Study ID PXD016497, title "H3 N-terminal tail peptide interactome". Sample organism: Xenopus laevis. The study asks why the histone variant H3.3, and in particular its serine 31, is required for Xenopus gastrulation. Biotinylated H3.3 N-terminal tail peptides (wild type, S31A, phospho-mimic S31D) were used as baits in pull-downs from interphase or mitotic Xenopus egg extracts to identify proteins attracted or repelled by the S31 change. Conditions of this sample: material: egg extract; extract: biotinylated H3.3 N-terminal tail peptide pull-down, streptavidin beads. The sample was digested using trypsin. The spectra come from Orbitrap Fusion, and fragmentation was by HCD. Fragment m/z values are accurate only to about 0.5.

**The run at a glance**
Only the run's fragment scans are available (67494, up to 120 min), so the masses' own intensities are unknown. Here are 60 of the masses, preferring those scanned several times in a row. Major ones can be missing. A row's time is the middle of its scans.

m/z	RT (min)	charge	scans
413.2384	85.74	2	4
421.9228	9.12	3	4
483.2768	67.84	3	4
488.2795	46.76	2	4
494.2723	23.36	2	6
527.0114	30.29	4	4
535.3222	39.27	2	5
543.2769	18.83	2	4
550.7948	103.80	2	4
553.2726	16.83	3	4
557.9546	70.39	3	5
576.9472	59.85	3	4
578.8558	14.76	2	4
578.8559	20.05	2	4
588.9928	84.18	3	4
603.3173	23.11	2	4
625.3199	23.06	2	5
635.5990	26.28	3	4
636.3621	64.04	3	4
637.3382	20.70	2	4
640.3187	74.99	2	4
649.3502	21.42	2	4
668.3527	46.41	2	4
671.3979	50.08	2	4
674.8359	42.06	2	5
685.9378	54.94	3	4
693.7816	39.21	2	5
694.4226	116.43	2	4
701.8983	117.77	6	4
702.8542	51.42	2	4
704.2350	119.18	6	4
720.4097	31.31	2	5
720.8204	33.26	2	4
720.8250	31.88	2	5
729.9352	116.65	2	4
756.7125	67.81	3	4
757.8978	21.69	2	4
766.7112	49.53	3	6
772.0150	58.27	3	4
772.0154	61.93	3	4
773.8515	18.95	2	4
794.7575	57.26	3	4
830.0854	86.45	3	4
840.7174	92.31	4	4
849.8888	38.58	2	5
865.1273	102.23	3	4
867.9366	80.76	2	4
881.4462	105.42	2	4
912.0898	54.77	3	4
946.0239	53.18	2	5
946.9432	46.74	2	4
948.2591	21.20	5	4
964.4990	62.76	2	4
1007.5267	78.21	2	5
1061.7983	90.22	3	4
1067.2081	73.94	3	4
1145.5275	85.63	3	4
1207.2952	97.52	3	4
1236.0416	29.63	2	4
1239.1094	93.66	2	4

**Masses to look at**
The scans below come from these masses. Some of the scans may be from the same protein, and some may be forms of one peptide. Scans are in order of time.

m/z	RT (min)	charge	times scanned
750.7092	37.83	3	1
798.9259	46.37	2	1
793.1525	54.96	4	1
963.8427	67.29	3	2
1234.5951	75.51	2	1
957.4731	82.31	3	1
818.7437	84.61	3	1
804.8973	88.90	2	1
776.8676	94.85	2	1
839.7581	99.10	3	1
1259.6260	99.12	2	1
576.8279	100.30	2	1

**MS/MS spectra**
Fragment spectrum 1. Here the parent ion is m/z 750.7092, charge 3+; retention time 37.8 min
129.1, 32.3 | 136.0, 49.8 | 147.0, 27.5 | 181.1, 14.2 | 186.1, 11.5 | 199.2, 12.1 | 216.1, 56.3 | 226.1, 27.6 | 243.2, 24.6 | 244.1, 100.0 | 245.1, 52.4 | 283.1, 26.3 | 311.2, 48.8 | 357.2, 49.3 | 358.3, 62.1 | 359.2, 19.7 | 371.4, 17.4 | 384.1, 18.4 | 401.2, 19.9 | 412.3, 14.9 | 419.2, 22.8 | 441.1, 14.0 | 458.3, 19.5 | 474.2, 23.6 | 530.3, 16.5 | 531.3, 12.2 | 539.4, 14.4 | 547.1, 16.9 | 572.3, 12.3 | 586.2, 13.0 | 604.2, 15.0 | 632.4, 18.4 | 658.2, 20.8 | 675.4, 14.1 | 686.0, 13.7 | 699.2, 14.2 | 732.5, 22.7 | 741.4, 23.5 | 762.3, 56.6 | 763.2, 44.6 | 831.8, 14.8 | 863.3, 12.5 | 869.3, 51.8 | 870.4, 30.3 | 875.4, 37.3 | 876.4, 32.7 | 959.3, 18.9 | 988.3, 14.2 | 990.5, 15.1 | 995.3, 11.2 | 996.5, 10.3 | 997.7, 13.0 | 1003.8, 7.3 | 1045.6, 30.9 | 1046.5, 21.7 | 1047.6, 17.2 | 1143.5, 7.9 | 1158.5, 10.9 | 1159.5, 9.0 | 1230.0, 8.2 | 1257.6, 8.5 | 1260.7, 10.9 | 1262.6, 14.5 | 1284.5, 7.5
Explained peaks: 147.0 y1, 419.2 y4, 675.4 y6, 762.3 y7, 875.4 y8, 1045.6 y10, 1260.7 y12, 216.1 b2, 401.2 b4, 586.2 b6, 699.2 b7, 990.5 b9, 539.4 b10(2+), 1262.6 b12, 129.1 y1-H2O, 686.0 y13-H2O(2+), 384.1 b4-NH3, 441.1 b5-NH3, 530.3 y5-NH3 or b10-H2O(2+), 136.0 imm. Y, 1046.5 y10 M+1
ID: SQGQGQLYQSQGLLSQQGQSK - very high, 99%
Source protein: a variant or close relative of Eukaryotic translation initiation factor 4 gamma 2 (NAT1, Q5KTT8)

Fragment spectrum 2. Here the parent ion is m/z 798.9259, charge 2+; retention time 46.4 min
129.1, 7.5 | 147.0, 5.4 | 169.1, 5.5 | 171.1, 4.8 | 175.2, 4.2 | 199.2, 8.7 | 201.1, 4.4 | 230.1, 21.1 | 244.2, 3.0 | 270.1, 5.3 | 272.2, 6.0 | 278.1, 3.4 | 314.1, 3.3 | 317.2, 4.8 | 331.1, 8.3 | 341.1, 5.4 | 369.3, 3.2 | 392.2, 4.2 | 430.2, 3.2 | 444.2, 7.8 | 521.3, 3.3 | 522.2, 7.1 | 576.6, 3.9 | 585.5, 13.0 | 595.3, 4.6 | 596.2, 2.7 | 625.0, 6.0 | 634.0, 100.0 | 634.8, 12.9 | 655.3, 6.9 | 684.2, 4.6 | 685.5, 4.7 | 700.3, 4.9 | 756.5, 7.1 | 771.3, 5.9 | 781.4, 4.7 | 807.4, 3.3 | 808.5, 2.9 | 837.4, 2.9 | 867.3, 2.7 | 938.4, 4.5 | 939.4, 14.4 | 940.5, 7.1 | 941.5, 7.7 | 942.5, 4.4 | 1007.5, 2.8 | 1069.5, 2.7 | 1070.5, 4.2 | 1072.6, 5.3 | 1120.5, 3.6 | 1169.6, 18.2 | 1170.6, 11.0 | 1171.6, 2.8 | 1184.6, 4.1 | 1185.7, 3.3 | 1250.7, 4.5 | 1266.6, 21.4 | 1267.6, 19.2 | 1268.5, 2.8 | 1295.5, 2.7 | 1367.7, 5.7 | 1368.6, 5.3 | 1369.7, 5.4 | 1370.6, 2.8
Explained peaks: 147.0 y1, 317.2 y3, 430.2 y4, 655.3 y6, 756.5 y7, 941.5 y9, 1072.6 y10, 1169.6 y11, 585.5 y11(2+), 1266.6 y12, 634.0 y12(2+), 1367.7 y13, 230.1 b2, 331.1 b3, 129.1 y1-H2O, 314.1 b3-NH3, 1170.6 y11 M+1, 1267.6 y12 M+1, 1368.6 y13 M+1
ID: TQTPPMGQTPQLGLK - very high, 99%
Source protein: Eukaryotic translation initiation factor 4 gamma 2 (NAT1, Q5KTT8)

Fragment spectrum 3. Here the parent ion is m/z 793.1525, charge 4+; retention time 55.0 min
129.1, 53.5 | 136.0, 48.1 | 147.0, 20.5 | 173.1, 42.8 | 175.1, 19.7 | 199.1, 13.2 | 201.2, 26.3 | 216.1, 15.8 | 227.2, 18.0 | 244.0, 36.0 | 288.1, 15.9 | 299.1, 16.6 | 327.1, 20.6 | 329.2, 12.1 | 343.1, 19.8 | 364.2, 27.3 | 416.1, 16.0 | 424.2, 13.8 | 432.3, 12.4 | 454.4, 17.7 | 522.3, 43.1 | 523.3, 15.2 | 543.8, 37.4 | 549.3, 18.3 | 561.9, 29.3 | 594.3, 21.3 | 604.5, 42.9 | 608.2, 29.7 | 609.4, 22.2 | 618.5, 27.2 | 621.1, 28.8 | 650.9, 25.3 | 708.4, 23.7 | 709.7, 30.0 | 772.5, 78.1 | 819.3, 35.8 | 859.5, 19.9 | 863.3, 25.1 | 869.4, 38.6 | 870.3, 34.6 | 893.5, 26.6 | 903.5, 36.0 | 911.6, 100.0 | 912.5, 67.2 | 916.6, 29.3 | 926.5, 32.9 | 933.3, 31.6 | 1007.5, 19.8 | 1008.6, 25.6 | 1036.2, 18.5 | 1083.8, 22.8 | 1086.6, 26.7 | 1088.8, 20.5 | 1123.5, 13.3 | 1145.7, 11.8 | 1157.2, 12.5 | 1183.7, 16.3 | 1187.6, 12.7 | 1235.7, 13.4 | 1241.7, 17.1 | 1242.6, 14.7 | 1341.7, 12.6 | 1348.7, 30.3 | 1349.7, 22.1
Explained peaks: 147.0 y1, 522.3 y4, 454.4 y8(2+), 1183.7 y10, 863.3 y15(2+), 911.6 y16(2+), 608.2 y16(3+), 175.1 b2, 416.1 b4, 561.9 b11(2+), 1235.7 b12, 618.5 b12(2+), 1348.7 b13, 129.1 y1-H2O, 523.3 y4 M+1, 1349.7 b13 M+1
ID: SSQLFNGHGGHILPPTQSQFEIGSKPFMK - high, 90%
Source protein: Eukaryotic translation initiation factor 4 gamma 2 (NAT1, Q5KTT8)

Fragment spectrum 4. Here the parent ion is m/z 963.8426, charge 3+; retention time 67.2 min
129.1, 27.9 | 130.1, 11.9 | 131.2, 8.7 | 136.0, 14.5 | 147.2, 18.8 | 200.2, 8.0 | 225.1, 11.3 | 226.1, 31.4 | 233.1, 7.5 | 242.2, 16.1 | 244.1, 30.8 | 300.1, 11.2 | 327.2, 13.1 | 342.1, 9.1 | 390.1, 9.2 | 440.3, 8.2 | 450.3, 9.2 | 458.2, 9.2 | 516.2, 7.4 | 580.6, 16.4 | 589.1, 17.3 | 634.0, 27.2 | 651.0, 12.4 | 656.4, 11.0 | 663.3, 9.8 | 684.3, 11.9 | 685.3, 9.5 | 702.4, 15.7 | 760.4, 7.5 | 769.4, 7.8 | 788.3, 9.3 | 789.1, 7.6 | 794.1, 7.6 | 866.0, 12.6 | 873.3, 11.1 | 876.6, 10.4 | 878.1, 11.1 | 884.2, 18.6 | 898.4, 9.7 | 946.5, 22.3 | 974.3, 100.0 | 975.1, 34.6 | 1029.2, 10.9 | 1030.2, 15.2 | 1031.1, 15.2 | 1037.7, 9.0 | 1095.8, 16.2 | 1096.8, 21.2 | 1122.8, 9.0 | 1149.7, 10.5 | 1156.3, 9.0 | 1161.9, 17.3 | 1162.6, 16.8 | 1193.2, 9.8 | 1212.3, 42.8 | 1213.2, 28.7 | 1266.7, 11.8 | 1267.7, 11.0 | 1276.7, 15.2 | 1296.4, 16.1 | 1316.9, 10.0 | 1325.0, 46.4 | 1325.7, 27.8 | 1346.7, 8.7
Compared with scan 2, the neutral mass is about 1292.67 Da heavier. Shared peaks include scan 2's y1, y12 and y12(2+).
Explained peaks: 147.2 y1, 1266.7 y12, 634.0 y12(2+), 684.3 y13(2+), 974.3 y18(2+), 1161.9 y21(2+), 1212.3 y22(2+), 1325.0 y24(2+), 242.2 b2, 129.1 y1-H2O, 225.1 b2-NH3, 450.3 b4-NH3, 1267.7 y12 M+1
ID: LQPQTMMIPPRTQTPPMGQTPQLGLK - high, 90%
Source protein: Eukaryotic translation initiation factor 4 gamma 2 (NAT1, Q5KTT8)

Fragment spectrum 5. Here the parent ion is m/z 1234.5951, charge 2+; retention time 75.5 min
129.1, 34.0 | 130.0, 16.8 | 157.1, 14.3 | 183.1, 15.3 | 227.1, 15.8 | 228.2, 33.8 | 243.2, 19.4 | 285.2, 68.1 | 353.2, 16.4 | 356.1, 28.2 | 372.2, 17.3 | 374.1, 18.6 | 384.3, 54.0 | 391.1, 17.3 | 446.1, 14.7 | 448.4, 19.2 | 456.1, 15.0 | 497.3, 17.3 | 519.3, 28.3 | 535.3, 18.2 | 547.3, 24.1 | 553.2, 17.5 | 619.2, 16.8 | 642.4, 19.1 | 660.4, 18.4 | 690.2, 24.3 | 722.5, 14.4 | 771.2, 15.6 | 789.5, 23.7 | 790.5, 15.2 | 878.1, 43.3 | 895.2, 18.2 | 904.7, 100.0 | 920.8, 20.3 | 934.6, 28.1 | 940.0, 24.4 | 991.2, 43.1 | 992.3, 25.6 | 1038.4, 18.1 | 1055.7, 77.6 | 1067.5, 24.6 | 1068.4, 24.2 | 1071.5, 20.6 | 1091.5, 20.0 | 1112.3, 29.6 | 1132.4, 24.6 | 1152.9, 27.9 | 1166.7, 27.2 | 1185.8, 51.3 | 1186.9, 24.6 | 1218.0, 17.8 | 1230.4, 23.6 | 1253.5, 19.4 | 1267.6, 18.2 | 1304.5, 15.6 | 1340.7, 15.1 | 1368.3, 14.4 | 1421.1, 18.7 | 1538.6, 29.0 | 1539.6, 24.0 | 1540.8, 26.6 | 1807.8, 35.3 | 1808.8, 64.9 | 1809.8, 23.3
Explained peaks: 553.2 y4, 789.5 y6, 1067.5 y8, 1253.5 y9, 1538.6 y12, 1807.8 y15, 904.7 y15(2+), 157.1 b2, 285.2 b3, 384.3 b4, 547.3 b5, 660.4 b6, 535.3 y4-H2O, 642.4 b6-H2O, 129.1 a2, 519.3 a5, 790.5 y6 M+1, 1539.6 y12 M+1
ID: GVQVYLPGDGEVWYDVHSYQR as its M+1 isotope - very high, 99%
Source protein: Neutral alpha-glucosidase AB (XELAEV_18022257mg, A0A974D4G3)

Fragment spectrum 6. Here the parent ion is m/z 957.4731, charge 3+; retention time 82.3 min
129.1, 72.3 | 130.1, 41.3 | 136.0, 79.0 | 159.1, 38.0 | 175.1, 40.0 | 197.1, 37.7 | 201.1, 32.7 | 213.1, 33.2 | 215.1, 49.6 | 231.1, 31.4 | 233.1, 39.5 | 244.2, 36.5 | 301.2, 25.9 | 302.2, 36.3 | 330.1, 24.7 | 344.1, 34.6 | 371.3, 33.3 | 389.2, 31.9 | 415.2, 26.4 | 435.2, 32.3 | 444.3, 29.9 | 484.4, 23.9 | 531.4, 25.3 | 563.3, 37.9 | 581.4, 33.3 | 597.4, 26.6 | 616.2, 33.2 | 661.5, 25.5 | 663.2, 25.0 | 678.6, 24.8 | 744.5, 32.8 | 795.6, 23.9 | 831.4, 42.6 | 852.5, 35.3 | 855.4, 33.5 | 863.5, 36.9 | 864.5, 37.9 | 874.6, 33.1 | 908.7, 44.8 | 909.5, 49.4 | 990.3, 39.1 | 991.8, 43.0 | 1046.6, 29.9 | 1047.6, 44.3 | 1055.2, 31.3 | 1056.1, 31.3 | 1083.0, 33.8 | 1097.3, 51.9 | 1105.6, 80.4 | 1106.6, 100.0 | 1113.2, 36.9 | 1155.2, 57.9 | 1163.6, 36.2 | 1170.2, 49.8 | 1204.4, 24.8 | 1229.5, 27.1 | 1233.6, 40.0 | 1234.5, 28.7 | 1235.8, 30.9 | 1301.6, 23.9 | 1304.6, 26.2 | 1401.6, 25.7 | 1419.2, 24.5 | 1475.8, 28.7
Explained peaks: 175.1 y1, 435.2 y3, 563.3 y4, 863.5 y7, 1047.6 y9, 1233.6 y11, 1304.6 y12, 1475.8 y14, 795.6 y15(2+), 852.5 y16(2+), 990.3 y18(2+), 1055.2 y19(2+), 1155.2 y21(2+), 215.1 b2, 344.1 b3, 415.2 b4, 661.5 b6, 855.4 b16(2+), 197.1 b2-H2O, 136.0 imm. Y, 1234.5 y11 M+1
ID: LTEAFVTEYLNNGNAADAINSVKEMR - very high, 99%
Source protein: Eukaryotic translation initiation factor 4 gamma 2 (NAT1, Q5KTT8)

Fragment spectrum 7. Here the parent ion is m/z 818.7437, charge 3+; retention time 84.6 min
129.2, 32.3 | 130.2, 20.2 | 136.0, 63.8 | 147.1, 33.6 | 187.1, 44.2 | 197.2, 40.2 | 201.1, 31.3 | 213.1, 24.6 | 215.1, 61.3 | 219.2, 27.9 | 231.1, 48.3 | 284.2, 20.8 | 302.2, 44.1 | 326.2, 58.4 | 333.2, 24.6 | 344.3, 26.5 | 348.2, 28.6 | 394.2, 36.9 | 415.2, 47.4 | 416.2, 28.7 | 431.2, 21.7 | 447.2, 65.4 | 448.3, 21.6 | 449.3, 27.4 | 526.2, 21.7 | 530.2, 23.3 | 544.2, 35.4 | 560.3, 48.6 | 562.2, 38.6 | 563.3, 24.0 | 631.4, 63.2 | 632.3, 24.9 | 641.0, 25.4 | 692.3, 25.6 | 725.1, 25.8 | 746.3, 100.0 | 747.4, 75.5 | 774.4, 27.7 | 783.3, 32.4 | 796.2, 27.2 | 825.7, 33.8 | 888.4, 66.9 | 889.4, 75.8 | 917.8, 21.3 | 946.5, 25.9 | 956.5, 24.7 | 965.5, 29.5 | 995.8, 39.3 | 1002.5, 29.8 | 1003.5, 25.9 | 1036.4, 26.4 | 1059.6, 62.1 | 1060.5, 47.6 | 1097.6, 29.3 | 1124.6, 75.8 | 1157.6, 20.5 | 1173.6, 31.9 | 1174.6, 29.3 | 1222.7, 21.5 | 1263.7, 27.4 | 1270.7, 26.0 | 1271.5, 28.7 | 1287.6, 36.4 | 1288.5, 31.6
Relative to scan 6, this peptide measures about 416.19 Da lighter. Shared peaks include that scan's b2, b3 and b4. Moved by the same mass: scan 6's y4 to 147.1 (y1 here), y7 to 447.2 (y4 here), y9 to 631.4 (y6 here), y12 to 888.4 (y9 here), y14 to 1059.6 (y11 here).
Explained peaks: 147.1 y1, 333.2 y3, 447.2 y4, 560.3 y5, 631.4 y6, 746.3 y7, 888.4 y9, 1002.5 y10, 1059.6 y11, 530.2 y11(2+), 1173.6 y12, 1287.6 y13, 215.1 b2, 344.3 b3, 415.2 b4, 562.2 b5, 129.2 y1-H2O, 197.2 b2-H2O, 326.2 b3-H2O, 544.2 b5-H2O, 1036.4 b9-H2O, 187.1 a2, 692.3 y14-NH3(2+) or y14-H2O(2+), 136.0 imm. Y, 448.3 y4 M+1, 632.3 y6 M+1, 1060.5 y11 M+1, 1174.6 y12 M+1, 1288.5 y13 M+1
ID: LTEAFVTEYLNNGNAADAINSVK - very high, 99%
Source protein: Eukaryotic translation initiation factor 4 gamma 2 (NAT1, Q5KTT8)

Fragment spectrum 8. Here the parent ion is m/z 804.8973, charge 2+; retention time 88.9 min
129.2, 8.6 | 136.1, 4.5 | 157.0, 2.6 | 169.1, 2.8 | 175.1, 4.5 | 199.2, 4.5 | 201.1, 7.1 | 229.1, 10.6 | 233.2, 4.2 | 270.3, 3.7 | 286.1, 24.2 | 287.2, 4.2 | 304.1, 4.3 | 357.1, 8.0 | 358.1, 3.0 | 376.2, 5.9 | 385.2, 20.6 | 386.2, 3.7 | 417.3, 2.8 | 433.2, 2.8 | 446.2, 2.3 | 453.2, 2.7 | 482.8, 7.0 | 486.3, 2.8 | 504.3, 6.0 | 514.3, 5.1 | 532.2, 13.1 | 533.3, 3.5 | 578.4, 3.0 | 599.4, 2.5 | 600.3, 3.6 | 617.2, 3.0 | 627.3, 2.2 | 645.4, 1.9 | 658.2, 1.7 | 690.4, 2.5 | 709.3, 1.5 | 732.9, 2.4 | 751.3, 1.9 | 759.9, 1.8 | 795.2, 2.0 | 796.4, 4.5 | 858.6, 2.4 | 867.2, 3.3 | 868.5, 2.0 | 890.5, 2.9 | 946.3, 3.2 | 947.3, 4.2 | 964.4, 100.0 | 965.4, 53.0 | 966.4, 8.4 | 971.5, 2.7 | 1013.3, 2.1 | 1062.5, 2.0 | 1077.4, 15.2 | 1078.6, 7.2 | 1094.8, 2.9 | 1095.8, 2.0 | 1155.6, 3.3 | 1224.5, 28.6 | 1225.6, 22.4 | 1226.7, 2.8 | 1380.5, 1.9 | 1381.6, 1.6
Explained peaks: 175.1 y1, 709.3 y6, 964.4 y9, 482.8 y9(2+), 1077.4 y10, 1224.5 y11, 229.1 b2, 286.1 b3, 385.2 b4, 532.2 b5, 645.4 b6, 157.0 y1-H2O, 946.3 y9-H2O, 947.3 y9-NH3, 514.3 b5-H2O, 627.3 b6-H2O, 201.1 a2, 357.1 a4, 504.3 a5, 386.2 b4 M+1, 533.3 b5 M+1, 965.4 y9 M+1, 1078.6 y10 M+1, 1225.6 y11 M+1
ID: DLGVFIPASMSQGMR - very high, 99%
Source protein: Eukaryotic translation initiation factor 4 gamma 2 (NAT1, Q5KTT8)

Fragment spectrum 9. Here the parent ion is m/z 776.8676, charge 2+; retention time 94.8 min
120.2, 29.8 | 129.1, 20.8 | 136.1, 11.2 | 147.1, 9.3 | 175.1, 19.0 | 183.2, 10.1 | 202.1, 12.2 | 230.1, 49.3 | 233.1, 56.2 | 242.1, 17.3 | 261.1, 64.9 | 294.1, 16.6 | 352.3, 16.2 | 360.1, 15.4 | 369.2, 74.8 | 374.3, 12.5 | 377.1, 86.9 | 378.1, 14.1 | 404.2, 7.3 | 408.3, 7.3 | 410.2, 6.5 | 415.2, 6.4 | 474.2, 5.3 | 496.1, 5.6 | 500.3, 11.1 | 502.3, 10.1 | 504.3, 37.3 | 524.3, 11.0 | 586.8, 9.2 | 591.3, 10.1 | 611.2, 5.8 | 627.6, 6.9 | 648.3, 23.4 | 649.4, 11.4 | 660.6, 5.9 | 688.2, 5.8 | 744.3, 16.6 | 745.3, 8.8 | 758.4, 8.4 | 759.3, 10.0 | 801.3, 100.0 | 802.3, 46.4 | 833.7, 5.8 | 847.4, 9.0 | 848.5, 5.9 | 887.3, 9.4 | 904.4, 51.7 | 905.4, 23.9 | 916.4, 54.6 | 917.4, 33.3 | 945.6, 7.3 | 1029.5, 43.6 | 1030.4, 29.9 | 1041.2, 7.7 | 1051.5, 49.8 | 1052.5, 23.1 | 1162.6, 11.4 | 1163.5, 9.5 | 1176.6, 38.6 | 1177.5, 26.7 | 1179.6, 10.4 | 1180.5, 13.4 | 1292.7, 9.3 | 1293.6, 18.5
Explained peaks: 175.1 y1, 369.2 y3, 500.3 y4, 744.3 y6, 801.3 y7, 916.4 y8, 1029.5 y9, 1176.6 y10, 230.1 b2, 377.1 b3, 524.3 b4, 360.1 b3-NH3, 202.1 a2, 496.1 a4, 120.2 imm. F, 378.1 b3 M+1, 745.3 y6 M+1, 802.3 y7 M+1, 917.4 y8 M+1, 1030.4 y9 M+1, 1177.5 y10 M+1
ID: NDFFLDGPFMPPR - very high, 99%
Source protein: Eukaryotic translation initiation factor 4 gamma 2 (NAT1, Q5KTT8)

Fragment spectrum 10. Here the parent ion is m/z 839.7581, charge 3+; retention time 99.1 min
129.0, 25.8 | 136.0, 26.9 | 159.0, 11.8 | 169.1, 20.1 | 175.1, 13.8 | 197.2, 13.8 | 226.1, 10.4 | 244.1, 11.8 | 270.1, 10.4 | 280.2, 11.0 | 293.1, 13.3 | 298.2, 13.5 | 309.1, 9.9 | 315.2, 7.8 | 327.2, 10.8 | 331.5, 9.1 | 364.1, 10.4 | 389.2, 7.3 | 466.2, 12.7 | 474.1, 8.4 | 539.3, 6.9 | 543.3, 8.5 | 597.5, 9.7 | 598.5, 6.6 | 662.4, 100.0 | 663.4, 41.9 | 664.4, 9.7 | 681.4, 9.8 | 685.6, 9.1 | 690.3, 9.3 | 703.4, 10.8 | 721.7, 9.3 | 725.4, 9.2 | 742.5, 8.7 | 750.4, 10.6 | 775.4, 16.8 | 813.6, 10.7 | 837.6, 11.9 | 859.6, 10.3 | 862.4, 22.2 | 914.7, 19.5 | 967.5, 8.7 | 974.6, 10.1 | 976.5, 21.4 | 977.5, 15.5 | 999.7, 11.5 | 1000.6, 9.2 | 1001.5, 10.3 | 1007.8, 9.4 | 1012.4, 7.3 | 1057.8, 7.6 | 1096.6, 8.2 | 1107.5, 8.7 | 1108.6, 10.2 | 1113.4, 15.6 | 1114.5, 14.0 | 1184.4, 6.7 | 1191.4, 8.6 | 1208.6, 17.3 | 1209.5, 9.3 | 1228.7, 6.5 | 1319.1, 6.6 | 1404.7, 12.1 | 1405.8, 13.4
Explained peaks: 175.1 y1, 466.2 y3, 662.4 y5, 775.4 y6, 862.4 y7, 976.5 y8, 1107.5 y9, 1208.6 y10, 1404.7 y12, 914.7 y15(2+), 293.1 b2, 364.1 b3, 690.3 b6, 750.4 y13-H2O(2+), 1113.4 b9 or y19(2+), 136.0 imm. Y, 663.4 y5 M+1, 977.5 y8 M+1, 1209.5 y10 M+1
ID: YEAPQTFYLPVTMNSIPVYQR - very high, 99%
Source protein: Neutral alpha-glucosidase AB (XELAEV_18022257mg, A0A974D4G3)

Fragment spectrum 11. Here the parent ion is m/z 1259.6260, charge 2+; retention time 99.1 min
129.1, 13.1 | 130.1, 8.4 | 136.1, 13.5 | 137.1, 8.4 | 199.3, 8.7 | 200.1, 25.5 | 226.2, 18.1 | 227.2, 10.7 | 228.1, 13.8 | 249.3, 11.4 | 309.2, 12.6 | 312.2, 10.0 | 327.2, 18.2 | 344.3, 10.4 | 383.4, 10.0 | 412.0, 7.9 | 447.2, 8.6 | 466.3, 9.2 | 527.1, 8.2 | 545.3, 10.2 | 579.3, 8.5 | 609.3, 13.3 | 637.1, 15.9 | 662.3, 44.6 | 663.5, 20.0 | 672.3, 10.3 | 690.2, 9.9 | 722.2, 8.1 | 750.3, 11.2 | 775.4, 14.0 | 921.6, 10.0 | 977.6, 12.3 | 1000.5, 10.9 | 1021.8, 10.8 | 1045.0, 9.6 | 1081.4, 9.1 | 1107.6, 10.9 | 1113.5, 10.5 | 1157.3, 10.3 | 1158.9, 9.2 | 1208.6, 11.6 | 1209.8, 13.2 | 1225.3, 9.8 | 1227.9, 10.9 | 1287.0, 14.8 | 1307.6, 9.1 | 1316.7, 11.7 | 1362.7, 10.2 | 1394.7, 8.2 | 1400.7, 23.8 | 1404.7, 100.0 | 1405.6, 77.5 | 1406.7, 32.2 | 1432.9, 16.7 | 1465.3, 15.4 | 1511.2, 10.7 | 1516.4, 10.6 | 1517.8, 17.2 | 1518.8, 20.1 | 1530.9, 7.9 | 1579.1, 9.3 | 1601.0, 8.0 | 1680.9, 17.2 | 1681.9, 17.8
Explained peaks: 466.3 y3, 662.3 y5, 775.4 y6, 1107.6 y9, 1208.6 y10, 1307.6 y11, 1404.7 y12, 1517.8 y13, 1680.9 y14, 690.2 b6, 1000.5 b8, 1113.5 b9, 672.3 b6-H2O, 663.5 y5 M+1, 1405.6 y12 M+1, 1518.8 y13 M+1, 1681.9 y14 M+1
ID: YEAPQTFYLPVTMNSIPVYQR as its M+1 isotope - very high, 98%
Source protein: Neutral alpha-glucosidase AB (XELAEV_18022257mg, A0A974D4G3)

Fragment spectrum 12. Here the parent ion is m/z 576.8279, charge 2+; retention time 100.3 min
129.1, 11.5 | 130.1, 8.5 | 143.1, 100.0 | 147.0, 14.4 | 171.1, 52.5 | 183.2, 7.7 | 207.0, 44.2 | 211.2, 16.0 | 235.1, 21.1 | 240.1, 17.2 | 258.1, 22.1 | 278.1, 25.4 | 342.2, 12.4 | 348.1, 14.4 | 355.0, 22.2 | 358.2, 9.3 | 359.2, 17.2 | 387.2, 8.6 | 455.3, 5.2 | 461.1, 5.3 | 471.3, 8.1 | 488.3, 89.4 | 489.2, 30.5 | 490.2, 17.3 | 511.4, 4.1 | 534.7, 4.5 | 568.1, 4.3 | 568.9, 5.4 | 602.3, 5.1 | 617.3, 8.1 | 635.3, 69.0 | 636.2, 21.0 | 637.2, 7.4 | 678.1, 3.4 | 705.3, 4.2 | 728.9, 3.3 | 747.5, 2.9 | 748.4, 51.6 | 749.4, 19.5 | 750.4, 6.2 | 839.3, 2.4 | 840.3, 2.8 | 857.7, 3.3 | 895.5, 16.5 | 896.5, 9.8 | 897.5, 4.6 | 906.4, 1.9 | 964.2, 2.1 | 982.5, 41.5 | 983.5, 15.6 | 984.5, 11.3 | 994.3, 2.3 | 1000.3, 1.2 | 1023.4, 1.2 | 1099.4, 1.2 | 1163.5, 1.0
Explained peaks: 147.0 y1, 278.1 y2, 488.3 y4, 635.3 y5, 748.4 y6, 895.5 y7, 982.5 y8, 171.1 b2, 258.1 b3, 129.1 y1-H2O, 471.3 y4-NH3, 617.3 y5-H2O, 240.1 b3-H2O, 387.2 b4-H2O, 143.1 a2, 489.2 y4 M+1, 636.2 y5 M+1, 749.4 y6 M+1, 896.5 y7 M+1, 983.5 y8 M+1
ID: GLSFLFPLMK - very high, 99%
Source protein: Eukaryotic translation initiation factor 4 gamma 2 (NAT1, Q5KTT8)

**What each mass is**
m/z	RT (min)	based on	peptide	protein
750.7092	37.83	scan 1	SQGQGQLYQSQGLLSQQGQSK	a variant or close relative of NAT1
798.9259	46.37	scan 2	TQTPPMGQTPQLGLK	NAT1
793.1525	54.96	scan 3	SSQLFNGHGGHILPPTQSQFEIGSKPFMK	NAT1
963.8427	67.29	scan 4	LQPQTMMIPPRTQTPPMGQTPQLGLK	NAT1
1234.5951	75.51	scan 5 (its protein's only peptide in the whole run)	GVQVYLPGDGEVWYDVHSYQR as its M+1 isotope	Neutral alpha-glucosidase AB (A0A974D4G3) (rests on one peptide)
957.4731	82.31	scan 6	LTEAFVTEYLNNGNAADAINSVKEMR	NAT1
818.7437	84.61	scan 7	LTEAFVTEYLNNGNAADAINSVK	NAT1
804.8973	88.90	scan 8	DLGVFIPASMSQGMR	NAT1
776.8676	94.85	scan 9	NDFFLDGPFMPPR	NAT1
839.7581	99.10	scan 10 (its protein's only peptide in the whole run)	YEAPQTFYLPVTMNSIPVYQR	Neutral alpha-glucosidase AB (A0A974D4G3) (rests on one peptide)
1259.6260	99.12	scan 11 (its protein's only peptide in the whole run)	YEAPQTFYLPVTMNSIPVYQR as its M+1 isotope	Neutral alpha-glucosidase AB (A0A974D4G3) (rests on one peptide)
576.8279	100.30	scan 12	GLSFLFPLMK	NAT1

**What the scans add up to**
- Scans 1, 2, 3, 4, 6, 7, 8, 9 and 12: 9 peptides of Eukaryotic translation initiation factor 4 gamma 2 (NAT1, Q5KTT8) or of its close relatives.
- Scans 5, 10 and 11: 2 peptides of Neutral alpha-glucosidase AB (XELAEV_18022257mg, A0A974D4G3). These scans cover residues 820-861 of its 999 residues.